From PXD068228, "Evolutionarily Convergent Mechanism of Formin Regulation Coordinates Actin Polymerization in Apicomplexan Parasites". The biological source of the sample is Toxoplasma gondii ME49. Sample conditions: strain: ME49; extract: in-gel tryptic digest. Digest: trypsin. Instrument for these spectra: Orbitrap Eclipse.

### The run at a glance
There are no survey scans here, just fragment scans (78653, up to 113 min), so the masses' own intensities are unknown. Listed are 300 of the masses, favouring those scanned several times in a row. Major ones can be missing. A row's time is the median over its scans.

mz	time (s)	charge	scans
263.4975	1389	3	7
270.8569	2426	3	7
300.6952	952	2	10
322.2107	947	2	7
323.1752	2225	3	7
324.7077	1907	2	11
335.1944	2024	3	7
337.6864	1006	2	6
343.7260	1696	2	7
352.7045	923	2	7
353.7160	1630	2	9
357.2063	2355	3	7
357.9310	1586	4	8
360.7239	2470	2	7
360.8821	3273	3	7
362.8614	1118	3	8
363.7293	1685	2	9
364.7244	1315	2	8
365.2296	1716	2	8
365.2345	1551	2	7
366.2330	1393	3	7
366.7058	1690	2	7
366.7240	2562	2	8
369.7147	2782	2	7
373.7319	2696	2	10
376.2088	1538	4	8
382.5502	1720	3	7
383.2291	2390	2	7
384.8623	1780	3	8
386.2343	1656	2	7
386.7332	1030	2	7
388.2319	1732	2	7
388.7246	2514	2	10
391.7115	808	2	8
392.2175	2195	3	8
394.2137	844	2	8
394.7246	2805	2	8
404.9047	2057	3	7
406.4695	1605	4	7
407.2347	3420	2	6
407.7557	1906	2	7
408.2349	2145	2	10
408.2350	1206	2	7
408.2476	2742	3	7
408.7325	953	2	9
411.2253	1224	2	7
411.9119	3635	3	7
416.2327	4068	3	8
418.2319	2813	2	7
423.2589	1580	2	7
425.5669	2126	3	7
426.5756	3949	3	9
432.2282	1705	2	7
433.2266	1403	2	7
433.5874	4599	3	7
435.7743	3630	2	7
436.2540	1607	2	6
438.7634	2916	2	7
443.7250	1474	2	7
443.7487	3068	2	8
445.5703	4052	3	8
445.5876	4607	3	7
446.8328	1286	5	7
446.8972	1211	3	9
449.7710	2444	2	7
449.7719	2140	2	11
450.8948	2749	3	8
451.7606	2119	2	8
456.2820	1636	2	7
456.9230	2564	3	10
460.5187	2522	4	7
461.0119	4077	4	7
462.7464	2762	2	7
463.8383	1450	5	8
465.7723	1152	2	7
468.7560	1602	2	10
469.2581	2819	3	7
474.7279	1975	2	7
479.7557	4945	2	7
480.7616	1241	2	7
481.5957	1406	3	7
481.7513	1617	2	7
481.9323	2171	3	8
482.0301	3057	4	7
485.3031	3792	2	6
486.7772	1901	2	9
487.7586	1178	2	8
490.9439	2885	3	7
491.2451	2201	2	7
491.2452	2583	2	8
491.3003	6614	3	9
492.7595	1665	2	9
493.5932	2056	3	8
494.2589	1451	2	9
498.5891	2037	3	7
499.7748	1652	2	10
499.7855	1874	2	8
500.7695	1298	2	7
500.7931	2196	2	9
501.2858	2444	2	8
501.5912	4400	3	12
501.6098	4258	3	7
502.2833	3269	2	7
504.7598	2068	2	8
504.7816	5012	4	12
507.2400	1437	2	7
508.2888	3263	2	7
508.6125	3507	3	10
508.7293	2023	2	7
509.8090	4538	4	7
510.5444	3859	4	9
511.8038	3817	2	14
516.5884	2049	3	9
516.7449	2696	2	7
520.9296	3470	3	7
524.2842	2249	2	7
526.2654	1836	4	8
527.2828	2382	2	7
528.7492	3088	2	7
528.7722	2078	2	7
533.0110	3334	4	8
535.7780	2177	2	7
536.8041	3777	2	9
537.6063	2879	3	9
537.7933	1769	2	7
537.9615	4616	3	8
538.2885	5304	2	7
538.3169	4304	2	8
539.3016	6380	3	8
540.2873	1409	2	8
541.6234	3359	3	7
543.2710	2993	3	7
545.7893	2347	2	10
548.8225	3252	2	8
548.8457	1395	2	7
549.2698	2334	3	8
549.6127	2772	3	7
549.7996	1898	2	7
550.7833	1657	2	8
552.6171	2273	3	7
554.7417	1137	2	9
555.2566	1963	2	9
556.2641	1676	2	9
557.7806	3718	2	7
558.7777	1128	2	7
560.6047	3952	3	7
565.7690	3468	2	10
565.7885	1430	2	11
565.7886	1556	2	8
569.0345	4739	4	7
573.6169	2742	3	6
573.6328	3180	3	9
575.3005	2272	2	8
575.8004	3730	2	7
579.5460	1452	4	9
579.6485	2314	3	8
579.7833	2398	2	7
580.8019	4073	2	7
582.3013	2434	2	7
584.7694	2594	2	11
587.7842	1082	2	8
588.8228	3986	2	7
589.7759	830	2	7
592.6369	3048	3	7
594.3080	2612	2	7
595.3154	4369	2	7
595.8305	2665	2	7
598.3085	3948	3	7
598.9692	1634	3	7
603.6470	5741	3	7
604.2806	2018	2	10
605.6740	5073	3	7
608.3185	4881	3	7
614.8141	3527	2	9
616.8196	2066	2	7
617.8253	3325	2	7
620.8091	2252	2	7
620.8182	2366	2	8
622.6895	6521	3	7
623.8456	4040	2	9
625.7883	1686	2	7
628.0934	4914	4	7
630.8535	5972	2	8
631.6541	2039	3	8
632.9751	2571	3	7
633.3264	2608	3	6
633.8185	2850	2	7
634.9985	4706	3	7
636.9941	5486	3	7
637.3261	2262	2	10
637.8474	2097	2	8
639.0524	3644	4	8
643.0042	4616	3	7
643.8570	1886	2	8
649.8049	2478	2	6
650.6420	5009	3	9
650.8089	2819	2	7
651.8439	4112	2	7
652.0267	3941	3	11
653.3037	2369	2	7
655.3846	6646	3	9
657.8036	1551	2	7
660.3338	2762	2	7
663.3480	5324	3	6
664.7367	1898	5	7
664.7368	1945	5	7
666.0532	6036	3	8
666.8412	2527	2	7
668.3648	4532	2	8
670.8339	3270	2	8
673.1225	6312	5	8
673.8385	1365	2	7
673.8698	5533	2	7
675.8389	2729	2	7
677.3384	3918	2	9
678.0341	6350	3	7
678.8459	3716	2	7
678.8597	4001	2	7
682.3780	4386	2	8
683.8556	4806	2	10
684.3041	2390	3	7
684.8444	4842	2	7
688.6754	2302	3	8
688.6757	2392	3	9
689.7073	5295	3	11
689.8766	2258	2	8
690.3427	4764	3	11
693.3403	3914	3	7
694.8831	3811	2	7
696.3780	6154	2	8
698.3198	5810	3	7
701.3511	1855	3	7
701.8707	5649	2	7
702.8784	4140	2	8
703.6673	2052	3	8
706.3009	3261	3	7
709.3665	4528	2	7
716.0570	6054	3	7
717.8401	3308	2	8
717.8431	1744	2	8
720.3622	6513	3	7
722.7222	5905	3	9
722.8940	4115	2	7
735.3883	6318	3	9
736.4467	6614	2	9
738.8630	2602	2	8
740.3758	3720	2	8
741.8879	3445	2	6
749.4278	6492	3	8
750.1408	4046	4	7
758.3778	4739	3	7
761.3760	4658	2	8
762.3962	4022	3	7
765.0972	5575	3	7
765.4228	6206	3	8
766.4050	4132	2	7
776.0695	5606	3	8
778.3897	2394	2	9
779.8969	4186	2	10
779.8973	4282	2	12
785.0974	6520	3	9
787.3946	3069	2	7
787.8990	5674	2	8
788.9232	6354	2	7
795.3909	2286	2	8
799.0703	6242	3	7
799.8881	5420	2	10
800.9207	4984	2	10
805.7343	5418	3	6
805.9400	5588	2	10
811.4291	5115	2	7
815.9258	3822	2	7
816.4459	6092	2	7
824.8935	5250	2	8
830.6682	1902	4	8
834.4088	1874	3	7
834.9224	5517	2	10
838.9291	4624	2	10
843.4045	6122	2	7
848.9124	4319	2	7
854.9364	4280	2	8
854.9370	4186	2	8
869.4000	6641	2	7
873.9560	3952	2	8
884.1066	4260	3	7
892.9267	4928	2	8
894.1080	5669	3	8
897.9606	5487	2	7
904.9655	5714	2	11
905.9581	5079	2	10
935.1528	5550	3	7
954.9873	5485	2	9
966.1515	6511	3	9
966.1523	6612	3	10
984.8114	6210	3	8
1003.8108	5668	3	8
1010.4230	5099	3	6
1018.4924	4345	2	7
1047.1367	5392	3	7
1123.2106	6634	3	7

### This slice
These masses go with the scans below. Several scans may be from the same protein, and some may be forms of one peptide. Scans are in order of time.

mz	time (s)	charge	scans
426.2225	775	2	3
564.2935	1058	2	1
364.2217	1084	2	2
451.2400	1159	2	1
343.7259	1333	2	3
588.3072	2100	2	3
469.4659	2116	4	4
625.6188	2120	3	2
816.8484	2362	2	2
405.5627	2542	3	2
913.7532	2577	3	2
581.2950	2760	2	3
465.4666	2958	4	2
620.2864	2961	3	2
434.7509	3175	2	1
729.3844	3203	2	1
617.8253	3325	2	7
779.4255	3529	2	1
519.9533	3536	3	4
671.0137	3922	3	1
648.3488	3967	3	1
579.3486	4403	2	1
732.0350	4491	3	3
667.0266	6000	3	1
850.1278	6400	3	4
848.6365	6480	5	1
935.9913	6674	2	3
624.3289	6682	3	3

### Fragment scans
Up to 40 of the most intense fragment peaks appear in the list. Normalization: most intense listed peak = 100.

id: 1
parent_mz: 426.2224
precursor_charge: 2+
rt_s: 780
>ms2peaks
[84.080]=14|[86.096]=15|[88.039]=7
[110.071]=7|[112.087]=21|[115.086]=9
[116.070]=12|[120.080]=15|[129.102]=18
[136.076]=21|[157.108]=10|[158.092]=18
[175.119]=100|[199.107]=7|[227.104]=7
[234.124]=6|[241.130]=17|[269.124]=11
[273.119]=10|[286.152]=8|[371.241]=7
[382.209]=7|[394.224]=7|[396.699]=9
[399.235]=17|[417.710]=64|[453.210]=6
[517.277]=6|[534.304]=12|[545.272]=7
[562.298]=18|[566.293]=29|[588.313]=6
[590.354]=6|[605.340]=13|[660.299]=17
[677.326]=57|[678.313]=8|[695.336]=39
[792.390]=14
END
Ions assigned: none made
Rank 1: no reliable match

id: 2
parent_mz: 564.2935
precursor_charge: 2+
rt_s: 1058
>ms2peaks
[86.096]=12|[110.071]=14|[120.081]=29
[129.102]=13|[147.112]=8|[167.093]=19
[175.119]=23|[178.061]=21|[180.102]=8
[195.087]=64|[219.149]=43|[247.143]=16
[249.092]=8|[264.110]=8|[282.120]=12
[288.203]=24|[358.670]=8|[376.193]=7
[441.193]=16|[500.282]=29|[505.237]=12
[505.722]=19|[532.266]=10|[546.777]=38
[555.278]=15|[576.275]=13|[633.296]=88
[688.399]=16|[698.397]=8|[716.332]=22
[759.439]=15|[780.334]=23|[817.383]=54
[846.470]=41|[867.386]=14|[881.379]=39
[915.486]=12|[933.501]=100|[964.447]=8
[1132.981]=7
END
Ions assigned:
175.12 → y1 +R
288.20 → y2 +L
688.40 → y6
759.44 → y7 +A
846.47 → y8 +S
933.50 → y9 +S
195.09 → b2 +GH
282.12 → b3 +S
915.49 → y9-H2O
264.11 → b3-H2O
167.09 → a2
86.10 → imm L/I
110.07 → imm H
Rank 1: GHSSAGTLELR, near certain
Apparently also in the isolation window: VFTM[+15.9949]GAENSR (2+, m/z 564.26): b2 247.14, y3 376.19, y4 505.24, y5 576.28, y6 633.30, y7 780.33, y8 881.38

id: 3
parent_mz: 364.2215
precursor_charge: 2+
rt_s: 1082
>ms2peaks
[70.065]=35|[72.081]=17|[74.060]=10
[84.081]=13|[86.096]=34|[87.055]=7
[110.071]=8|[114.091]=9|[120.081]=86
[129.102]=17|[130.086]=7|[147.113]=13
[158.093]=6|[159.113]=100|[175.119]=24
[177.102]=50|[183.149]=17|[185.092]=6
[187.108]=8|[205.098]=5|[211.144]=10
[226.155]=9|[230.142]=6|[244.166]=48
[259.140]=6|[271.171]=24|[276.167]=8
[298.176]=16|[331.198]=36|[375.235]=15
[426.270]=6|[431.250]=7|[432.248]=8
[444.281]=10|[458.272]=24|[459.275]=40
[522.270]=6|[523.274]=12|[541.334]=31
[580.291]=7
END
Ions assigned:
147.11 → y1 +K
244.17 → y2 +P
331.20 → y3 +S
444.28 → y4 +L
541.33 → y5 +P
271.17 → y5²⁺
187.11 → b2 +SV
129.10 → y1-H2O
130.09 → y1-NH3
226.16 → y2-H2O
426.27 → y4-H2O
159.11 → a2
183.15 → internal-PL-CO
185.09 → internal-SP
211.14 → internal-PL
298.18 → internal-PLS
70.07 → imm P
72.08 → imm V
84.08 → imm K-NH3
86.10 → imm L/I
Rank 1: SVPLSPK, near certain

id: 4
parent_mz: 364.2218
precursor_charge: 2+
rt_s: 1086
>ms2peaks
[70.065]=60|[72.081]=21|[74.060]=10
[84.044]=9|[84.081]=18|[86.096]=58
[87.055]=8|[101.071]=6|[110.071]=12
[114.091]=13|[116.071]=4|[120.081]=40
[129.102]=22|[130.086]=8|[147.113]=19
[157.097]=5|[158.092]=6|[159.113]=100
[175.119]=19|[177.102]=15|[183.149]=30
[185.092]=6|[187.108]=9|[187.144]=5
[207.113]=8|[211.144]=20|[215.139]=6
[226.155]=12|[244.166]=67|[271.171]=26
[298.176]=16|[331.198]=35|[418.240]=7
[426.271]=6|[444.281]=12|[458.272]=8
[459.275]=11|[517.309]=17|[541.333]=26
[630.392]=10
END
The same precursor as scan 3 and at about the same time. The peaks in common include scan 3's b2, y1, y2, y3, y4, y5 and y5²⁺.
Ions assigned:
147.11 → y1 +K
244.17 → y2 +P
331.20 → y3 +S
444.28 → y4 +L
541.33 → y5 +P
271.17 → y5²⁺
187.11 → b2 +SV
129.10 → y1-H2O
130.09 → y1-NH3
226.16 → y2-H2O
426.27 → y4-H2O
159.11 → a2
157.10 → internal-SP-CO
183.15 → internal-PL-CO
185.09 → internal-SP
211.14 → internal-PL
298.18 → internal-PLS
70.07 → imm P
72.08 → imm V
84.08 → imm K-NH3
86.10 → imm L/I
Rank 1: SVPLSPK, near certain

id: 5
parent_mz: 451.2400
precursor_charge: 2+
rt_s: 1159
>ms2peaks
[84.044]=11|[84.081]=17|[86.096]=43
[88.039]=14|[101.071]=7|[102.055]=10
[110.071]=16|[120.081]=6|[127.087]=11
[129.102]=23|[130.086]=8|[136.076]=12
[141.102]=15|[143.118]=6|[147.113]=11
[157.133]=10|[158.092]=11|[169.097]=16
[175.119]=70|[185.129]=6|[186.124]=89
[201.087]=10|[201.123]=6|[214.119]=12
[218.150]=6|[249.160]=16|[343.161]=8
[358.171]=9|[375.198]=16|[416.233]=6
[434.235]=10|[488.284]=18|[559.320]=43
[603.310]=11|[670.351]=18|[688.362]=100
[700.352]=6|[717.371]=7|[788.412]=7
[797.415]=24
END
Ions assigned:
175.12 → y1 +R
375.20 → y3 +AE
488.28 → y4 +I
559.32 → y5 +A
688.36 → y6 +E
214.12 → b2 +NV
343.16 → b3 +E
158.09 → y1-NH3
358.17 → y3-NH3
670.35 → y6-H2O
186.12 → a2
157.13 → internal-AI-CO
185.13 → internal-AI
201.09 → internal-EA
84.04 → imm E-H2O
86.10 → imm L/I
102.06 → imm E
Rank 1: NVEAIAER, near certain

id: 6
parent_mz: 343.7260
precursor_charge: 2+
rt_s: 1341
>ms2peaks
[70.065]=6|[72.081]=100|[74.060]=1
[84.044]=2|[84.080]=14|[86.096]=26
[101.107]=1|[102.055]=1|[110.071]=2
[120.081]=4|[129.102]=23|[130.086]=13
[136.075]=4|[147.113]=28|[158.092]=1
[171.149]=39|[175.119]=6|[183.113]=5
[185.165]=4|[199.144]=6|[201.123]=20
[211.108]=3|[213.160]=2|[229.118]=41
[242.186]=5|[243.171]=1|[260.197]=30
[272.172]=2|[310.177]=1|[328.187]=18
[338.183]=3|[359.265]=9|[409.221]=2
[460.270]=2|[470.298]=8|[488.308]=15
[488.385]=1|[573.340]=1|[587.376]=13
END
Ions assigned: none made
Rank 1: unidentified

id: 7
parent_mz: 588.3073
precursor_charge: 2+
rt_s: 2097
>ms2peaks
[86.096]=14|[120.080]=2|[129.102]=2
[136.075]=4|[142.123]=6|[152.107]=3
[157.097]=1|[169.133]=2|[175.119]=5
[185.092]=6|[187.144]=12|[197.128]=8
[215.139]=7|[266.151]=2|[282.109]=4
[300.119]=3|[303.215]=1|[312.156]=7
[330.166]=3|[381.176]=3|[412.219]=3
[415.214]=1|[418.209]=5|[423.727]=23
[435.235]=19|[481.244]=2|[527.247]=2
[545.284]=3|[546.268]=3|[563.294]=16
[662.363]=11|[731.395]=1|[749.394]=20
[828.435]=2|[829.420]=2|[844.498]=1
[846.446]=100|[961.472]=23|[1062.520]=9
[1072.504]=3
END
Ions assigned:
175.12 → y1 +R
435.24 → y3 +PY
563.29 → y4 +Q
662.36 → y5 +V
749.39 → y6 +S
846.45 → y7 +P
423.73 → y7²⁺
961.47 → y8 +D
481.24 → y8²⁺
1062.52 → y9 +T
215.14 → b2 +LT
330.17 → b3 +D
418.21 → y3-NH3
545.28 → y4-H2O
546.27 → y4-NH3
828.44 → y7-H2O
829.42 → y7-NH3
415.21 → y7-NH3²⁺
197.13 → b2-H2O
312.16 → b3-H2O
187.14 → a2
157.10 → internal-PS-CO
185.09 → internal-PS
282.11 → internal-DPS-H2O
300.12 → internal-DPS
412.22 → internal-PSVQ
86.10 → imm L/I
136.08 → imm Y
Rank 1: LTDPSVQPYR, near certain

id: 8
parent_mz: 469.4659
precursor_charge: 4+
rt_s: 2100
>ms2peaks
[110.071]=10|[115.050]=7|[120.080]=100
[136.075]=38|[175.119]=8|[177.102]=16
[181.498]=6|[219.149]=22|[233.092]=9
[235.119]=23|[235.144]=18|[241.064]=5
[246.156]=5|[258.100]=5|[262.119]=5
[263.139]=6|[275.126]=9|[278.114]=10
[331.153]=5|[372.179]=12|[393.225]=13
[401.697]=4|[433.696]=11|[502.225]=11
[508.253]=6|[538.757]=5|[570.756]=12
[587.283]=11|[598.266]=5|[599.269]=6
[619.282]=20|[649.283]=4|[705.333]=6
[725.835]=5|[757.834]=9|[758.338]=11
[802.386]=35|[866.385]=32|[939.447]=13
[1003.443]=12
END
Ions assigned:
175.12 → y1 +R
246.16 → y2 +A
393.23 → y3 +F
508.25 → y4 +D
866.39 → y7 +PNM[+15.9949]
433.70 → y7²⁺
1003.44 → y8 +H
502.23 → y8²⁺
570.76 → y9²⁺ +H
619.28 → y10²⁺ +P
757.83 → y12²⁺ +YN
115.05 → b2 +GG
262.12 → b3 +F
705.33 → y6-CH4SO
802.39 → y7-CH4SO
401.70 → y7-CH4SO²⁺
939.45 → y8-CH4SO
538.76 → y9-CH4SO²⁺
587.28 → y10-CH4SO²⁺
725.84 → y12-CH4SO²⁺
235.12 → internal-PH
235.14 → internal-VY-CO
263.14 → internal-VY
275.13 → internal-HH
278.11 → internal-YN
372.18 → internal-PHH
110.07 → imm H
120.08 → imm F
136.08 → imm Y
758.34 → y12²⁺ M+1
Rank 1: GGFVYNPHHPNM[+15.9949]DFAR, near certain

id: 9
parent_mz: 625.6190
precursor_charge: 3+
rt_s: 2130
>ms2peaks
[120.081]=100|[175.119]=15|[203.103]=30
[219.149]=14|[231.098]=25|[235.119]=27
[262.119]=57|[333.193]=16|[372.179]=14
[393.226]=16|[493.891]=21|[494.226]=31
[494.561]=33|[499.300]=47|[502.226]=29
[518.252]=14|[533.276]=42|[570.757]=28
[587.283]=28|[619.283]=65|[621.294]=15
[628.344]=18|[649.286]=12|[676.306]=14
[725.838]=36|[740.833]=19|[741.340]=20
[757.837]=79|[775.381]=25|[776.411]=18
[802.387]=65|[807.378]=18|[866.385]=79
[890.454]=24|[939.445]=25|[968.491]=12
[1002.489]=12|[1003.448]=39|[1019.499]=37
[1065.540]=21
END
The same neutral mass as scan 8, at another charge. Recurring here: that scan's y1, y3, y7, y8, y8²⁺, y9²⁺, y10²⁺ and y12²⁺.
Ions assigned:
175.12 → y1 +R
393.23 → y3 +FA
866.39 → y7
1003.45 → y8 +H
502.23 → y8²⁺
570.76 → y9²⁺ +H
619.28 → y10²⁺ +P
676.31 → y11²⁺ +N
757.84 → y12²⁺ +Y
807.38 → y13²⁺ +V
262.12 → b3 +GGF
802.39 → y7-CH4SO
939.45 → y8-CH4SO
587.28 → y10-CH4SO²⁺
725.84 → y12-CH4SO²⁺
235.12 → internal-PH
372.18 → internal-PHH
120.08 → imm F
Rank 1: GGFVYNPHHPNM[+15.9949]DFAR, near certain

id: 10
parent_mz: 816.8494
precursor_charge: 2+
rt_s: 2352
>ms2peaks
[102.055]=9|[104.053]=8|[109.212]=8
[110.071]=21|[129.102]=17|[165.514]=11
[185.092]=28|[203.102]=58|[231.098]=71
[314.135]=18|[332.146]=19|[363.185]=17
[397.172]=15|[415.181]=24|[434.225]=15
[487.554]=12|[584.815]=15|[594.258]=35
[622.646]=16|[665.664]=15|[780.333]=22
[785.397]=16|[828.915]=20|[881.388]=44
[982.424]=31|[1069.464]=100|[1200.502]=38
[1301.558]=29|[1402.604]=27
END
Ions assigned:
363.19 → y3 +SEK
434.23 → y4 +A
594.26 → y5 +C[+57.0215]
780.33 → y6 +W
881.39 → y7 +T
982.42 → y8 +T
1069.46 → y9 +S
1200.50 → y10 +M
1301.56 → y11 +T
1402.60 → y12 +T
231.10 → b2 +TE
332.15 → b3 +T
129.10 → y1-H2O
314.14 → b3-H2O
415.18 → b4-H2O
203.10 → a2
102.06 → imm E
104.05 → imm M
Rank 1: TETTMSTTWC[+57.0215]ASEK, near certain

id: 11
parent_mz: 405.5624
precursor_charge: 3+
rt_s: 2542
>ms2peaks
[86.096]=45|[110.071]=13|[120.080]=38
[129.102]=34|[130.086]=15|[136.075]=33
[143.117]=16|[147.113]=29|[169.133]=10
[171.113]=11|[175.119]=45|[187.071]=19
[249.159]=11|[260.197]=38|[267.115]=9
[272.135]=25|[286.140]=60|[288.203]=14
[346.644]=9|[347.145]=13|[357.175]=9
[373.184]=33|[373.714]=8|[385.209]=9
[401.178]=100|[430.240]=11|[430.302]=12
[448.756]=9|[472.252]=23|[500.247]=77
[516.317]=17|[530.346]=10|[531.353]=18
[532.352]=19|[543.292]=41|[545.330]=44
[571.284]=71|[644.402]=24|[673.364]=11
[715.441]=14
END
Ions assigned:
147.11 → y1 +K
260.20 → y2 +L
430.30 → y4 +AV
545.33 → y5 +D
644.40 → y6 +V
715.44 → y7 +A
272.14 → b2 +RD
401.18 → b3 +E
500.25 → b4 +V
571.28 → b5 +A
129.10 → y1-H2O
130.09 → y1-NH3
373.18 → a3
472.25 → a4
543.29 → a5
143.12 → internal-VA-CO
171.11 → internal-VA
187.07 → internal-DA
286.14 → internal-AVD
357.18 → internal-AVDA
385.21 → internal-VAVD
86.10 → imm L/I
Rank 1: RDEVAVDAVLK, near certain

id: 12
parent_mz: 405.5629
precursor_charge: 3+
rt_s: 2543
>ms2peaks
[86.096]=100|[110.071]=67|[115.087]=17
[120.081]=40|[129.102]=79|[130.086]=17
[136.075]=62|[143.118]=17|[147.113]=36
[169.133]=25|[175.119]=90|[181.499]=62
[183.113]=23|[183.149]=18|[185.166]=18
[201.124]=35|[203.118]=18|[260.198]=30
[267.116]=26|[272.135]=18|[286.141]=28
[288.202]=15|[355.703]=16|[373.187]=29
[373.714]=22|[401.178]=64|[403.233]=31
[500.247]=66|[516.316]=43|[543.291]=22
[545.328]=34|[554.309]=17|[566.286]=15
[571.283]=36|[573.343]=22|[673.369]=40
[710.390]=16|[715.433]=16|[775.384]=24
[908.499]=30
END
The same precursor as scan 11 and at about the same time. Shared peaks include that scan's b2, b3, b4, b5, y1, y2, y5 and y7.
Ions assigned:
147.11 → y1 +K
260.20 → y2 +L
545.33 → y5 +DAV
715.43 → y7 +AV
272.14 → b2 +RD
401.18 → b3 +E
500.25 → b4 +V
571.28 → b5 +A
286.14 → b5²⁺
129.10 → y1-H2O
130.09 → y1-NH3
543.29 → a5
86.10 → imm L/I
Rank 1: RDEVAVDAVLK, near certain

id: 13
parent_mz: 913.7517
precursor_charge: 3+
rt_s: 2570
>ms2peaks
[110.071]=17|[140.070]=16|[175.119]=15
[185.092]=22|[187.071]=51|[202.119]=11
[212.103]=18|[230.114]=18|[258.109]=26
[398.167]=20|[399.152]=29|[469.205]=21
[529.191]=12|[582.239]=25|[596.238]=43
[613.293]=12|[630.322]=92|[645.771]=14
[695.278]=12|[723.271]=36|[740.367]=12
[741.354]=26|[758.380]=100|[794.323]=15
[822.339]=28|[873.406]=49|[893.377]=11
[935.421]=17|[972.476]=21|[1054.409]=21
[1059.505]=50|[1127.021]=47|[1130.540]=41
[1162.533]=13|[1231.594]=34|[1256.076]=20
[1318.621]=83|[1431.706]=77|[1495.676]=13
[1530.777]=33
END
Ions assigned:
175.12 → y1 +R
630.32 → y6
758.38 → y7 +Q
873.41 → y8 +D
972.48 → y9 +V
1059.51 → y10 +S
1130.54 → y11 +A
1231.59 → y12 +T
1318.62 → y13 +S
1431.71 → y14 +L
1530.78 → y15 +V
1127.02 → y22²⁺
1162.53 → y23²⁺ +A
230.11 → b2 +QT
613.29 → y6-NH3
740.37 → y7-H2O
741.35 → y7-NH3
212.10 → b2-H2O
398.17 → b4-H2O
399.15 → b4-NH3
469.21 → b5-H2O
1054.41 → b11-H2O
596.24 → b12-H2O²⁺
645.77 → b13-H2O²⁺
202.12 → a2
185.09 → internal-PS
187.07 → internal-GE
258.11 → internal-GEA
529.19 → internal-PSDND
110.07 → imm H
Rank 1: QTGEAPSDNDGHVLSTASVDQPGTAER, near certain

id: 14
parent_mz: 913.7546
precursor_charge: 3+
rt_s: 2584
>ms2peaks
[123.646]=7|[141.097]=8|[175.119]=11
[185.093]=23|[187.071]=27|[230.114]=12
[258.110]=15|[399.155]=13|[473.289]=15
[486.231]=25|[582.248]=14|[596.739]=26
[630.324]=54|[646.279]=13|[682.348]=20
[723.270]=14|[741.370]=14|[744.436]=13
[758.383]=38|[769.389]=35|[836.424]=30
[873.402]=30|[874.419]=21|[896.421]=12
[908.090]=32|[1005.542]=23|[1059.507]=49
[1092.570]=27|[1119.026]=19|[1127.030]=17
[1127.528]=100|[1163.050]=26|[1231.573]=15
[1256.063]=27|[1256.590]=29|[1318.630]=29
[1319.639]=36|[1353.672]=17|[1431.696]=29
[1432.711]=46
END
The same precursor as scan 13 and at about the same time. Shared peaks include scan 13's y6, y7, y8, y10, y12, y13, y14 and y22²⁺.
Ions assigned:
175.12 → y1 +R
630.32 → y6
758.38 → y7 +Q
873.40 → y8 +D
1059.51 → y10 +SV
1231.57 → y12 +TA
1318.63 → y13 +S
1431.70 → y14 +L
1127.03 → y22²⁺
230.11 → b2 +QT
399.16 → b4-NH3
596.74 → b12-NH3²⁺
908.09 → precursor-NH3³⁺
258.11 → internal-GEA
1319.64 → y13 M+1
1432.71 → y14 M+1
Rank 1: QTGEAPSDNDGHVLSTASVDQPGTAER, very likely

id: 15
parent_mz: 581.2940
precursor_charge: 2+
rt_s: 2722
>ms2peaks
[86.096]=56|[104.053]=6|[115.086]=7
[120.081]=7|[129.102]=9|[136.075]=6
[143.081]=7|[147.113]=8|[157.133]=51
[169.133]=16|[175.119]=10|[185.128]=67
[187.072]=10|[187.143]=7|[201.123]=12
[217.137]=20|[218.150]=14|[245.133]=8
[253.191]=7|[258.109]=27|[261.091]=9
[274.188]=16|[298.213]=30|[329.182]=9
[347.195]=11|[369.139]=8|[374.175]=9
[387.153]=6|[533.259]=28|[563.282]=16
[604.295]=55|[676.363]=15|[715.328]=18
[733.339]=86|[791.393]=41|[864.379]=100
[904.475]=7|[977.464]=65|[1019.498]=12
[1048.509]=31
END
Ions assigned:
147.11 → y1 +K
218.15 → y2 +A
347.20 → y3 +E
533.26 → y5 +GE
604.30 → y6 +A
733.34 → y7 +E
864.38 → y8 +M
977.46 → y9 +L
1048.51 → y10 +A
185.13 → b2 +LA
298.21 → b3 +L
129.10 → y1-H2O
201.12 → y2-NH3
329.18 → y3-H2O
715.33 → y7-H2O
157.13 → a2
187.07 → internal-GE
217.14 → internal-LM-CO
245.13 → internal-LM
258.11 → internal-EAG
261.09 → internal-ME
374.18 → internal-LME
387.15 → internal-EAGE
86.10 → imm L/I
104.05 → imm M
Rank 1: LALMEAGEEAK, near certain

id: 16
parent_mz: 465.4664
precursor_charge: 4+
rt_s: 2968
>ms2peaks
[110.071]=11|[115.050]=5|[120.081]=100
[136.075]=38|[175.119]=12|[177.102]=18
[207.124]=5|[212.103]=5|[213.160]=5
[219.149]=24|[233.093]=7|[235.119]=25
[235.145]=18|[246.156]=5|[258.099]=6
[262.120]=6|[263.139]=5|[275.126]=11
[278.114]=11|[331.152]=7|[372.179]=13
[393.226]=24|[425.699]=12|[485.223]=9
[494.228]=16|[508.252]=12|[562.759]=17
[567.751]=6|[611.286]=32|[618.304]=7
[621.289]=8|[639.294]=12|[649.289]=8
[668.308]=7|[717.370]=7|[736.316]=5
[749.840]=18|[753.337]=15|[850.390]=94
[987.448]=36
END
Relative to scan 8, this peptide measures about 16.00 Da lighter. Recurring here: scan 8's b2, b3, y1, y2, y3 and y4. Shifted by that mass, divided by the ion's charge: scan 8's y7 to 850.39, y7²⁺ to 425.70, y8 to 987.45, y8²⁺ to 494.23, y9²⁺ to 562.76.
Ions assigned:
175.12 → y1 +R
246.16 → y2 +A
393.23 → y3 +F
508.25 → y4 +D
639.29 → y5 +M
753.34 → y6 +N
850.39 → y7 +P
425.70 → y7²⁺
987.45 → y8 +H
494.23 → y8²⁺
562.76 → y9²⁺ +H
611.29 → y10²⁺ +P
668.31 → y11²⁺ +N
749.84 → y12²⁺ +Y
115.05 → b2 +GG
262.12 → b3 +F
621.29 → y5-H2O
736.32 → y6-NH3
485.22 → y8-H2O²⁺
207.12 → internal-PH-CO
212.10 → internal-NP
235.12 → internal-PH
235.15 → internal-VY-CO
263.14 → internal-VY
275.13 → internal-HH
278.11 → internal-YN
372.18 → internal-PHH
110.07 → imm H
120.08 → imm F
136.08 → imm Y
Rank 1: GGFVYNPHHPNMDFAR, near certain

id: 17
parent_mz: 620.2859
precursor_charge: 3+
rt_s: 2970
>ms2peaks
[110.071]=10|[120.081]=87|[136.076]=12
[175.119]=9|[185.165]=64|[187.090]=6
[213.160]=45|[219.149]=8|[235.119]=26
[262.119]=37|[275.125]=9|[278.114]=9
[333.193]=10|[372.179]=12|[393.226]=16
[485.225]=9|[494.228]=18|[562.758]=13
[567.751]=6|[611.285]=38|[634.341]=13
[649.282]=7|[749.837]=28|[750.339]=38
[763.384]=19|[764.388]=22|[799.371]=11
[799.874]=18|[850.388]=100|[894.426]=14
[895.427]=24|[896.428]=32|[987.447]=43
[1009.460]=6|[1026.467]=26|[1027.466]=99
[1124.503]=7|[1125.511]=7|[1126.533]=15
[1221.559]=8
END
The same neutral mass as scan 16, in a different charge state and at about the same time. Recurring here: scan 16's y1, y3, y7, y8, y8²⁺, y9²⁺, y10²⁺ and y12²⁺.
Ions assigned:
175.12 → y1 +R
393.23 → y3 +FA
850.39 → y7
987.45 → y8 +H
494.23 → y8²⁺
1124.50 → y9 +H
562.76 → y9²⁺
1221.56 → y10 +P
611.29 → y10²⁺
749.84 → y12²⁺ +YN
799.37 → y13²⁺ +V
262.12 → b3 +GGF
1009.46 → b9
485.23 → y8-H2O²⁺
235.12 → internal-PH
275.13 → internal-HH
278.11 → internal-YN
372.18 → internal-PHH
110.07 → imm H
120.08 → imm F
136.08 → imm Y
750.34 → y12²⁺ M+1
799.87 → y13²⁺ M+1
1125.51 → y9 M+1
Rank 1: GGFVYNPHHPNMDFAR, near certain

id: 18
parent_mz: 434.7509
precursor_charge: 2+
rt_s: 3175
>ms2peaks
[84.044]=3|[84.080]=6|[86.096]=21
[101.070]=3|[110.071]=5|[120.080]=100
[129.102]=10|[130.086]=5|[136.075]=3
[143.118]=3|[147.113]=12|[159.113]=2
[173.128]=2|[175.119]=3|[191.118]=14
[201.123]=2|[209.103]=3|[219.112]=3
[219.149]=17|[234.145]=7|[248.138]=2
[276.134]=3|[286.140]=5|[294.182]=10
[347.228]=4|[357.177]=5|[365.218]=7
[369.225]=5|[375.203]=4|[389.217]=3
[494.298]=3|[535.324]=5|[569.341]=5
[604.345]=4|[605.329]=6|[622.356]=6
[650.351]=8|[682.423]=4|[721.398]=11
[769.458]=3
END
Ions assigned:
147.11 → y1 +K
234.15 → y2 +S
347.23 → y3 +L
494.30 → y4 +F
622.36 → y5 +Q
375.20 → b3 +FVQ
129.10 → y1-H2O
130.09 → y1-NH3
604.35 → y5-H2O
605.33 → y5-NH3
219.15 → a2
173.13 → internal-LS-CO
201.12 → internal-LS
248.14 → internal-QF-CO
276.13 → internal-QF
389.22 → internal-QFL
84.04 → imm Q-NH3
84.08 → imm K-NH3
86.10 → imm L/I
101.07 → imm Q
120.08 → imm F
Rank 1: FVQFLSK, near certain
Apparently also in the isolation window: VSLSLPPR (2+, m/z 434.77): y1 175.12, y3 369.23, y5 569.34, y6 682.42, y7 769.46

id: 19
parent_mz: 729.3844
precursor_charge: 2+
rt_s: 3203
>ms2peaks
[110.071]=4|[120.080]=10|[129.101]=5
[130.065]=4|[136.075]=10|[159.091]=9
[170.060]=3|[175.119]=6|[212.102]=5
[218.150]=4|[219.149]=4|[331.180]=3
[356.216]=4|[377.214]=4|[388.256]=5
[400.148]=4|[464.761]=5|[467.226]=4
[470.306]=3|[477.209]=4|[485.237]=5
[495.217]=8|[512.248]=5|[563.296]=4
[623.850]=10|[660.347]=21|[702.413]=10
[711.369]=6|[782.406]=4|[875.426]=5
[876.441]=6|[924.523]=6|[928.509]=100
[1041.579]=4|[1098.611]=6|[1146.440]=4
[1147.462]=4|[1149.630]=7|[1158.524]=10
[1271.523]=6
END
Ions assigned:
218.15 → y2 +AK
388.26 → y4 +GL
702.41 → y8
928.51 → y10 +PE
464.76 → y10²⁺
1041.58 → y11 +L
1098.61 → y12 +G
129.10 → y1-H2O
400.15 → b5-NH3
512.25 → b6-H2O
Rank 1: GSTNGLPESGGLGLAK, very likely

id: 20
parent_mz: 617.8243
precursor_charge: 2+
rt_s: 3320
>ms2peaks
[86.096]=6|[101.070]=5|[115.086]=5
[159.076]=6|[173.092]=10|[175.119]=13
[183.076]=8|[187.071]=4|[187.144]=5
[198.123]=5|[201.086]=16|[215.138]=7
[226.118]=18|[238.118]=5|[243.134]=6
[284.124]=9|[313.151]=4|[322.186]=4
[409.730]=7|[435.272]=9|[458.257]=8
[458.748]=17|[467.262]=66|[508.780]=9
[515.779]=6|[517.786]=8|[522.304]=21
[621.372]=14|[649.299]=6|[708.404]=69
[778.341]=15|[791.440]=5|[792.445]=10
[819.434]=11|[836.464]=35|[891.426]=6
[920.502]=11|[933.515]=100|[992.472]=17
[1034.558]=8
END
Ions assigned:
175.12 → y1 +R
435.27 → y3 +FL
522.30 → y4 +S
621.37 → y5 +V
708.40 → y6 +S
836.46 → y7 +Q
933.52 → y8 +P
467.26 → y8²⁺
1034.56 → y9 +T
517.79 → y9²⁺
201.09 → b2 +EA
819.43 → y7-NH3
409.73 → y7-H2O²⁺
458.26 → y8-H2O²⁺
458.75 → y8-NH3²⁺
508.78 → y9-H2O²⁺
183.08 → b2-H2O
284.12 → b3-H2O
173.09 → a2
198.12 → internal-PQ-CO
226.12 → internal-PQ
313.15 → internal-PQS
86.10 → imm L/I
101.07 → imm Q
Rank 1: EATPQSVSFLR, near certain

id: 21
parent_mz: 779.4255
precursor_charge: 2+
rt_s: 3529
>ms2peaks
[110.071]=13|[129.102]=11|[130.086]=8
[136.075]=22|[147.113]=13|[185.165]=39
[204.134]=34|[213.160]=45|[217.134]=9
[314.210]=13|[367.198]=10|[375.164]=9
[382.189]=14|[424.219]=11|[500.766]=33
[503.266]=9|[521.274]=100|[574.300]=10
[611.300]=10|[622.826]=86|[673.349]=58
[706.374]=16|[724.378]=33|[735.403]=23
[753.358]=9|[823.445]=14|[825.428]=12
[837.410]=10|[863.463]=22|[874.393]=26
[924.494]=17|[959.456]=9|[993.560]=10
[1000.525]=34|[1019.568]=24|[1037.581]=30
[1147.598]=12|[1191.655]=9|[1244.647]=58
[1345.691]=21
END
Ions assigned:
147.11 → y1 +K
204.13 → y2 +G
367.20 → y3 +Y
424.22 → y4 +G
521.27 → y5 +P
735.40 → y7 +TL
863.46 → y8 +Q
1000.53 → y9 +H
500.77 → y9²⁺
1147.60 → y10 +F
574.30 → y10²⁺
1244.65 → y11 +P
622.83 → y11²⁺
1345.69 → y12 +T
673.35 → y12²⁺
213.16 → b2 +VI
314.21 → b3 +T
823.45 → b7
924.49 → b8 +T
1037.58 → b9 +L
1191.66 → b11 +PG
706.37 → b13²⁺ +YG
129.10 → y1-H2O
130.09 → y1-NH3
1019.57 → b9-H2O
185.17 → a2
375.16 → internal-PGYG
382.19 → internal-PFH
724.38 → internal-PFHQTL
110.07 → imm H
136.08 → imm Y
Rank 1: VITPFHQTLPGYGK, near certain

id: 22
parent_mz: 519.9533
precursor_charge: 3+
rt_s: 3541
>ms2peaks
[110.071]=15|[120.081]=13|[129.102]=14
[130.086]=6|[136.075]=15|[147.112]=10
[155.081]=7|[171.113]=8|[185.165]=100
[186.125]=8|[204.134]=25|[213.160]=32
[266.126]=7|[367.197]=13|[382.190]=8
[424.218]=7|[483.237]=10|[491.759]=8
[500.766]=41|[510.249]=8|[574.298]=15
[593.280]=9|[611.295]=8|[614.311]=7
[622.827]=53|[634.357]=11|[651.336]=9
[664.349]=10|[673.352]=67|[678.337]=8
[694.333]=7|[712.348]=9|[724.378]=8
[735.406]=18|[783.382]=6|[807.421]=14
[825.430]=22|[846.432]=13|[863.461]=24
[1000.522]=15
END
Same neutral mass as scan 21, at another charge and at about the same time. Shared peaks include scan 21's y4, y7, y8, y9, y9²⁺, y10²⁺, y11²⁺ and y12²⁺.
Ions assigned:
147.11 → y1 +K
204.13 → y2 +G
367.20 → y3 +Y
424.22 → y4 +G
634.36 → y6 +LP
735.41 → y7 +T
863.46 → y8 +Q
1000.52 → y9 +H
500.77 → y9²⁺
574.30 → y10²⁺ +F
622.83 → y11²⁺ +P
673.35 → y12²⁺ +T
213.16 → b2 +VI
129.10 → y1-H2O
130.09 → y1-NH3
186.13 → y2-H2O
846.43 → y8-NH3
491.76 → y9-H2O²⁺
614.31 → y11-NH3²⁺
664.35 → y12-H2O²⁺
185.17 → a2
155.08 → internal-PG
266.13 → internal-HQ
382.19 → internal-PFH
483.24 → internal-TPFH
510.25 → internal-PFHQ
611.30 → internal-PFHQT
724.38 → internal-PFHQTL
110.07 → imm H
120.08 → imm F
136.08 → imm Y
Rank 1: VITPFHQTLPGYGK, near certain

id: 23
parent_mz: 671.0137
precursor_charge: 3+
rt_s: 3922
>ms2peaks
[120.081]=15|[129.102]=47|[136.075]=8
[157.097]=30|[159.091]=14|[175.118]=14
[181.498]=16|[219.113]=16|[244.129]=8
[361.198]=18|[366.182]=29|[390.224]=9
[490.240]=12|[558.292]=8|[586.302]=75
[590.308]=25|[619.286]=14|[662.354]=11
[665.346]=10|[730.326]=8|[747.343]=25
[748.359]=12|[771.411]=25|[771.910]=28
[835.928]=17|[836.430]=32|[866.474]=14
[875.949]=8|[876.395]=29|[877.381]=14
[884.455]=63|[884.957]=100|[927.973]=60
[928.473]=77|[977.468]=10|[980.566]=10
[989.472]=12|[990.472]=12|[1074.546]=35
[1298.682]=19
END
Ions assigned:
175.12 → y1 +R
361.20 → y2 +W
490.24 → y3 +E
619.29 → y4 +E
747.34 → y5 +Q
876.40 → y6 +E
989.47 → y7 +L
1298.68 → y10 +PVL
771.41 → y12²⁺ +SR
835.93 → y13²⁺ +E
884.46 → y14²⁺ +P
927.97 → y15²⁺ +S
157.10 → b2 +GV
244.13 → b3 +S
730.33 → y5-NH3
875.95 → y14-NH3²⁺
129.10 → a2
665.35 → precursor-NH3³⁺
159.09 → imm W
771.91 → y12²⁺ M+1
836.43 → y13²⁺ M+1
884.96 → y14²⁺ M+1
928.47 → y15²⁺ M+1
990.47 → y7 M+1
Rank 1: GVSPESRPVLLEQEEWR, near certain

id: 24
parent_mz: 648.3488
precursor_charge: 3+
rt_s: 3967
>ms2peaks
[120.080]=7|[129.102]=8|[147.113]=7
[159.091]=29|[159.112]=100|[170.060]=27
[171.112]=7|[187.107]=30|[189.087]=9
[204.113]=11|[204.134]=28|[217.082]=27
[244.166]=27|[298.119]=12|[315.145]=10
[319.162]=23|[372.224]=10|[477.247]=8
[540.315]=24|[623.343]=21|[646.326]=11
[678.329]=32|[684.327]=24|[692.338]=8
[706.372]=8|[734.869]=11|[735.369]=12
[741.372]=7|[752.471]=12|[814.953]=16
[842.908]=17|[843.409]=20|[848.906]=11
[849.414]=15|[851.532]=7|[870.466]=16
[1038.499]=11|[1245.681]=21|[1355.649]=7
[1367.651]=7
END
Ions assigned:
147.11 → y1 +K
244.17 → y2 +P
372.22 → y4 +GA
540.32 → y6 +PA
752.47 → y8 +IV
851.53 → y9 +V
1245.68 → y12 +PC[+57.0215]H
623.34 → y12²⁺
814.95 → y16²⁺
315.15 → b2 +WQ
129.10 → y1-H2O
870.47 → y17-NH3²⁺
298.12 → b2-NH3
706.37 → internal-PC[+57.0215]HVIV
159.09 → imm W
Rank 1: WQAALQPC[+57.0215]HVIVPAGAPK, very likely

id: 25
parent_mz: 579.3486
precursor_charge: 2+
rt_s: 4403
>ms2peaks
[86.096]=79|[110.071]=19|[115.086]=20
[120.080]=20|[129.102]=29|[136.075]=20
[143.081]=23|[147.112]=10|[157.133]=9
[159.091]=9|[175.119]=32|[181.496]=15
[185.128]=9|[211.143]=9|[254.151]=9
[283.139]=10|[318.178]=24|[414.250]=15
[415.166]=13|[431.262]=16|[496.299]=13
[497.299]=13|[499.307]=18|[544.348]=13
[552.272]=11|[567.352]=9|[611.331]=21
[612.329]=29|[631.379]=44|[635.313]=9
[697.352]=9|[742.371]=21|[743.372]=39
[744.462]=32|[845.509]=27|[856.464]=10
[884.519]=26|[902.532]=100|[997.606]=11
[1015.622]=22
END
Ions assigned:
147.11 → y1 +K
318.18 → y3 +GN
431.26 → y4 +L
544.35 → y5 +L
631.38 → y6 +S
744.46 → y7 +L
845.51 → y8 +T
902.53 → y9 +G
1015.62 → y10 +L
143.08 → b2 +AA
129.10 → y1-H2O
414.25 → y8-H2O²⁺
884.52 → y9-H2O
997.61 → y10-H2O
499.31 → y10-H2O²⁺
115.09 → a2
157.13 → internal-AL-CO
185.13 → internal-AL
86.10 → imm L/I
Rank 1: AALGTLSLLGNK, near certain

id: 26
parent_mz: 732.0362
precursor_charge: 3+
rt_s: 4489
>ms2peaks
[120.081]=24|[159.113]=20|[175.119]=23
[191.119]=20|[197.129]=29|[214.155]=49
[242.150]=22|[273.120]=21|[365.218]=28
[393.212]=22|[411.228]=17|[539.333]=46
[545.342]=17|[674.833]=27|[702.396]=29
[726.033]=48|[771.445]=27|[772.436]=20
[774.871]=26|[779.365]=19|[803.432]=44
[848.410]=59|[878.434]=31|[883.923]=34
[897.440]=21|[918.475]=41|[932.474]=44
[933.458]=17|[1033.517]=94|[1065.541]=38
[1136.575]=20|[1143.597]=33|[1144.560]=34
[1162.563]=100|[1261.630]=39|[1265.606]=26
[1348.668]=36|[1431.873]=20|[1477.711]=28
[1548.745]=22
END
Ions assigned:
175.12 → y1 +R
545.34 → y4 +LKE
803.43 → y6 +EE
932.47 → y7 +E
1033.52 → y8 +T
1162.56 → y9 +E
1261.63 → y10 +V
1348.67 → y11 +S
674.83 → y11²⁺
1477.71 → y12 +E
1548.75 → y13 +A
774.87 → y13²⁺
848.41 → y14²⁺ +F
883.92 → y15²⁺ +A
242.15 → b2 +QL
933.46 → b9
393.21 → y6-H2O²⁺
411.23 → b4-NH3
1144.56 → b11-NH3
214.16 → a2
726.03 → precursor-H2O³⁺
120.08 → imm F
Rank 1: QLSVAFAESVETEEELKER, near certain

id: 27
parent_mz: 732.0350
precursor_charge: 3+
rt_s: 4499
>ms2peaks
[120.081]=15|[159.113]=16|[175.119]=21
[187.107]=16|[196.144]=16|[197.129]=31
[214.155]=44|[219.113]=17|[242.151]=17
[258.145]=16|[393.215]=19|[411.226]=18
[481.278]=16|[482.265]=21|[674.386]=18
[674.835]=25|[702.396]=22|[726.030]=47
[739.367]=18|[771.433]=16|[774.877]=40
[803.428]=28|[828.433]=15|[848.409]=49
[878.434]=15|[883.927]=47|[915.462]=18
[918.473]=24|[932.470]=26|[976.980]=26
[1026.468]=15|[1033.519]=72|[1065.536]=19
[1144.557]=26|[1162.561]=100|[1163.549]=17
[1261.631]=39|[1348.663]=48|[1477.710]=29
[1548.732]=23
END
The same precursor as scan 26 and at about the same time. The peaks in common include that scan's y10, y11, y11²⁺, y12, y13, y13²⁺, y14²⁺ and y15²⁺.
Ions assigned:
175.12 → y1 +R
674.39 → y5
803.43 → y6 +E
932.47 → y7 +E
1033.52 → y8 +T
1162.56 → y9 +E
1261.63 → y10 +V
1348.66 → y11 +S
674.84 → y11²⁺
1477.71 → y12 +E
1548.73 → y13 +A
774.88 → y13²⁺
848.41 → y14²⁺ +F
883.93 → y15²⁺ +A
976.98 → y17²⁺ +SV
242.15 → b2 +QL
393.22 → y6-H2O²⁺
411.23 → b4-NH3
481.28 → b5-H2O
482.27 → b5-NH3
828.43 → b8-H2O
915.46 → b9-H2O
1144.56 → b11-NH3
214.16 → a2
726.03 → precursor-H2O³⁺
159.11 → internal-SV-CO
187.11 → internal-SV
219.11 → internal-AF
258.15 → internal-KE
120.08 → imm F
Rank 1: QLSVAFAESVETEEELKER, near certain

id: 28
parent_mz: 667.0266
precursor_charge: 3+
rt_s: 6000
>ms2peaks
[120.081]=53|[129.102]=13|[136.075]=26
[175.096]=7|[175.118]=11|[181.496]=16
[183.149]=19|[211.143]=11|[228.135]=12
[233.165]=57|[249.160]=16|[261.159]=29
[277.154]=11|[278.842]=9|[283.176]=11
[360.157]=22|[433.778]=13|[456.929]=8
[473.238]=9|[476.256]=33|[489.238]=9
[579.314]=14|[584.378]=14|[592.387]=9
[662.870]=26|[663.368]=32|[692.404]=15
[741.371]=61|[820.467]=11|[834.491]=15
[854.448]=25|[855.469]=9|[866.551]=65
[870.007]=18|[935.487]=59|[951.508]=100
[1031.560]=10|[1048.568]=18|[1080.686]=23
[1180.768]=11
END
Ions assigned:
175.12 → y1 +R
741.37 → y6
854.45 → y7 +L
951.51 → y8 +P
476.26 → y8²⁺
579.31 → b5
692.40 → b6 +L
820.47 → b7 +Q
935.49 → b8 +D
1048.57 → b9 +I
183.15 → internal-IP-CO
211.14 → internal-IP
249.16 → internal-YL-CO
277.15 → internal-YL
120.08 → imm F
136.08 → imm Y
Rank 1: KLSSYLQDIPLGFFQSR, near certain

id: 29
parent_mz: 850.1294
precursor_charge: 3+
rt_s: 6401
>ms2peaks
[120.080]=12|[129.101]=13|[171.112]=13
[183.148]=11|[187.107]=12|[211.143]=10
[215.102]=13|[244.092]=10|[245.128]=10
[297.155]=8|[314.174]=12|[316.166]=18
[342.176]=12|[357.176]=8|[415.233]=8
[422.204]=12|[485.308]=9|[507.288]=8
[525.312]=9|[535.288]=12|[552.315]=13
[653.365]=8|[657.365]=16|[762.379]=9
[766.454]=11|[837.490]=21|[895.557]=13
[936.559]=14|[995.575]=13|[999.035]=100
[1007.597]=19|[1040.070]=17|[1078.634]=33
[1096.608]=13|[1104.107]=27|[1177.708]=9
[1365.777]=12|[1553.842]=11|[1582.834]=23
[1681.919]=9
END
Ions assigned:
525.31 → y5
653.37 → y6 +Q
766.45 → y7 +L
837.49 → y8 +A
936.56 → y9 +V
1007.60 → y10 +A
1078.63 → y11 +A
1177.71 → y12 +V
1365.78 → y14 +ST
1582.83 → y16 +GC[+57.0215]
1681.92 → y17 +V
999.04 → y20²⁺ +PFA
1104.11 → y22²⁺ +PL
171.11 → b2 +VA
342.18 → b4 +GN
552.32 → b6 +PL
129.10 → y1-H2O
187.11 → y2-NH3
422.20 → b5-NH3
535.29 → b6-NH3
183.15 → internal-PL-CO
211.14 → internal-PL
245.13 → internal-PF
316.17 → internal-PFA
415.23 → internal-PFAV
120.08 → imm F
Rank 1: VAGNPLPFAVGC[+57.0215]STVAAVALQHLAGK, near certain

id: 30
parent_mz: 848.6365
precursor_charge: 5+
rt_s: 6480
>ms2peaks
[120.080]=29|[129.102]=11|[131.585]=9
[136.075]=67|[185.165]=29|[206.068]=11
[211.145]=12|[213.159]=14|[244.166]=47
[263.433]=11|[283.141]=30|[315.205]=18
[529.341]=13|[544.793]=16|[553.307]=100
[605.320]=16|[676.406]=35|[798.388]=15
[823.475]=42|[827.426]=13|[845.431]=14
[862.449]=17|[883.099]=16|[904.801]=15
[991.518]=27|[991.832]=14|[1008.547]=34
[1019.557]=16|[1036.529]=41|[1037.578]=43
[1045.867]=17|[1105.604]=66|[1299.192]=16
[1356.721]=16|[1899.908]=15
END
Ions assigned:
244.17 → y2 +PK
315.21 → y3 +A
529.34 → y5 +TL
676.41 → y6 +F
823.48 → y7 +F
1008.55 → y9 +GQ
1105.60 → y10 +P
553.31 → y10²⁺
1899.91 → y17
862.45 → y23³⁺
213.16 → b2 +VI
1037.58 → b9
1299.19 → b23²⁺
129.10 → y1-H2O
991.52 → y9-NH3
544.79 → y10-NH3²⁺
1019.56 → b9-H2O
185.17 → a2
211.15 → internal-LP
283.14 → internal-PGQ
120.08 → imm F
136.08 → imm Y
Rank 1: VITPFHQTLPGYGKDAFKPLEQELM[+15.9949]GGYPGQFFTLAPK, very likely

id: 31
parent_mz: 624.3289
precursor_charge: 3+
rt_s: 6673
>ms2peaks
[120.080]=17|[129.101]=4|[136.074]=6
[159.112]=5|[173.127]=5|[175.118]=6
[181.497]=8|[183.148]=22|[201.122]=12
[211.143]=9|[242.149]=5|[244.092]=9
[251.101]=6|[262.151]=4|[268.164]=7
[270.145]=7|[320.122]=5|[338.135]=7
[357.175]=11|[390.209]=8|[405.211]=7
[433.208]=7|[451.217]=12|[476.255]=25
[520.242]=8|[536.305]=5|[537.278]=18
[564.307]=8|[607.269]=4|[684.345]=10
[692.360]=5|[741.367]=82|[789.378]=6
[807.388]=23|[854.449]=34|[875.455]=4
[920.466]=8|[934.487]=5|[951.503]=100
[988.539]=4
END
Compared with scan 28, the neutral mass is about 128.09 Da lighter. The peaks in common include scan 28's y1, y6, y7, y8 and y8²⁺. Moved by the same mass: that scan's b5 to 451.22 (b4 here), b6 to 564.31 (b5 here), b7 to 692.36 (b6 here), b8 to 807.39 (b7 here), b9 to 920.47 (b8 here).
Ions assigned:
175.12 → y1 +R
262.15 → y2 +S
390.21 → y3 +Q
537.28 → y4 +F
684.35 → y5 +F
741.37 → y6 +G
854.45 → y7 +L
951.50 → y8 +P
476.26 → y8²⁺
201.12 → b2 +LS
451.22 → b4 +SY
564.31 → b5 +L
692.36 → b6 +Q
807.39 → b7 +D
920.47 → b8 +I
270.15 → b3-H2O
433.21 → b4-H2O
789.38 → b7-H2O
173.13 → a2
536.31 → a5
183.15 → internal-IP-CO
211.14 → internal-IP
242.15 → internal-LQ
244.09 → internal-QD
251.10 → internal-SY
268.16 → internal-PLG
320.12 → internal-SSY-H2O
338.14 → internal-SSY
357.18 → internal-LQD
405.21 → internal-YLQ
520.24 → internal-YLQD
120.08 → imm F
136.07 → imm Y
Rank 1: LSSYLQDIPLGFFQSR, near certain

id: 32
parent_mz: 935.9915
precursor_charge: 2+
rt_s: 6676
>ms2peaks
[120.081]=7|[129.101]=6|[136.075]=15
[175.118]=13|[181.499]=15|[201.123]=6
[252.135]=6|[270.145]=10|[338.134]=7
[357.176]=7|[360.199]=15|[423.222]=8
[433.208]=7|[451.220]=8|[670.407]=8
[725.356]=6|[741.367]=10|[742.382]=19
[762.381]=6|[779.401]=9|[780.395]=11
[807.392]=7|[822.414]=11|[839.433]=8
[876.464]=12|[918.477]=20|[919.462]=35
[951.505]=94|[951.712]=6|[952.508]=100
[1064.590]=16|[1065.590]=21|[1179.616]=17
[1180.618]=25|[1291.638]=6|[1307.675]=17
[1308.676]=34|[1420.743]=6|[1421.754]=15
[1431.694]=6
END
Same neutral mass as scan 31, at another charge and at about the same time. Shared peaks include scan 31's b2, b4, b7, y1, y6 and y8.
Ions assigned:
175.12 → y1 +R
741.37 → y6
951.51 → y8 +PL
1064.59 → y9 +I
1179.62 → y10 +D
1307.68 → y11 +Q
1420.74 → y12 +L
201.12 → b2 +LS
451.22 → b4 +SY
807.39 → b7 +LQD
270.15 → b3-H2O
433.21 → b4-H2O
423.22 → a4
338.13 → internal-SSY
357.18 → internal-LQD
120.08 → imm F
136.08 → imm Y
952.51 → y8 M+1
1065.59 → y9 M+1
1180.62 → y10 M+1
Rank 1: LSSYLQDIPLGFFQSR, near certain

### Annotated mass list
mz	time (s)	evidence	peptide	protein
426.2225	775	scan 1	not assigned	-
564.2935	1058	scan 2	GHSSAGTLELR	RNA polymerase I specific transcription initiation factor RRN3 (S8F4W9)
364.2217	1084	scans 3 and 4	SVPLSPK	Inner membrane complex protein 24 (A0A125YLP9)
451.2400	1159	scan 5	NVEAIAER	RNA polymerase I specific transcription initiation factor RRN3 (S8F4W9)
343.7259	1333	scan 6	not assigned	-
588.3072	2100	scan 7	LTDPSVQPYR	Inner membrane complex protein 24 (A0A125YLP9)
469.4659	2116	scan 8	GGFVYNPHHPNM[+15.9949]DFAR	Inner membrane complex protein 24 (A0A125YLP9)
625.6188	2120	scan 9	GGFVYNPHHPNM[+15.9949]DFAR	Inner membrane complex protein 24 (A0A125YLP9)
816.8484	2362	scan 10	TETTMSTTWC[+57.0215]ASEK	Inner membrane complex protein 24 (A0A125YLP9)
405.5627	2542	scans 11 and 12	RDEVAVDAVLK	Translation initiation factor sui1 protein (S8FCJ4)
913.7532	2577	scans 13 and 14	QTGEAPSDNDGHVLSTASVDQPGTAER	RNA polymerase I specific transcription initiation factor RRN3 (S8F4W9)
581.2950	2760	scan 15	LALMEAGEEAK	RNA polymerase I specific transcription initiation factor RRN3 (S8F4W9)
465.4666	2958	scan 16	GGFVYNPHHPNMDFAR	Inner membrane complex protein 24 (A0A125YLP9)
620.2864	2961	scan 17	GGFVYNPHHPNMDFAR	Inner membrane complex protein 24 (A0A125YLP9)
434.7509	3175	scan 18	FVQFLSK	Translation initiation factor sui1 protein (S8FCJ4)
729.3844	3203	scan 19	GSTNGLPESGGLGLAK	Inner membrane complex protein 24 (A0A125YLP9)
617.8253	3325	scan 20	EATPQSVSFLR	Inner membrane complex protein 24 (A0A125YLP9)
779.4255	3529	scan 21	VITPFHQTLPGYGK	Inner membrane complex protein 24 (A0A125YLP9)
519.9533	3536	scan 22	VITPFHQTLPGYGK	Inner membrane complex protein 24 (A0A125YLP9)
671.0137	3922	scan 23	GVSPESRPVLLEQEEWR	RNA polymerase I specific transcription initiation factor RRN3 (S8F4W9)
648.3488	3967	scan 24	WQAALQPC[+57.0215]HVIVPAGAPK	Translation initiation factor sui1 protein (S8FCJ4)
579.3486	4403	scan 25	AALGTLSLLGNK	Translation initiation factor sui1 protein (S8FCJ4)
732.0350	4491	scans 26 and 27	QLSVAFAESVETEEELKER	Inner membrane complex protein 24 (A0A125YLP9)
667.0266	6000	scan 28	KLSSYLQDIPLGFFQSR	Inner membrane complex protein 24 (A0A125YLP9)
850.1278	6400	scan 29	VAGNPLPFAVGC[+57.0215]STVAAVALQHLAGK	Translation initiation factor sui1 protein (S8FCJ4)
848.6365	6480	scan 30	VITPFHQTLPGYGKDAFKPLEQELM[+15.9949]GGYPGQFFTLAPK	Inner membrane complex protein 24 (A0A125YLP9)
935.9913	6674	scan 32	LSSYLQDIPLGFFQSR	Inner membrane complex protein 24 (A0A125YLP9)
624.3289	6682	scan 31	LSSYLQDIPLGFFQSR	Inner membrane complex protein 24 (A0A125YLP9)

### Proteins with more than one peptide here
- Scans 2, 5, 13, 14, 15 and 23: 5 peptides of RNA polymerase I specific transcription initiation factor RRN3 (TGME49_238880, S8F4W9). These scans cover residues 2551-2577, 2659-2666, 2674-2690, 2707-2717 and 3048-3058 of its 3150 residues.
- Scans 3, 4, 7, 8, 9, 10, 16, 17, 19, 20, 21, 22, 26, 27, 28, 30, 31 and 32: 11 peptides of Inner membrane complex protein 24 (TGME49_258470, A0A125YLP9). These scans cover residues 11-26, 35-41, 48-66, 84-125, 136-145 and 149-202 of its 284 residues.
- Scans 11, 12, 18, 24, 25 and 29: 5 peptides of Translation initiation factor sui1 protein (TGME49_211410, S8FCJ4). These scans cover residues 6-17, 176-201, 421-427, 581-591 and 620-637 of its 748 residues.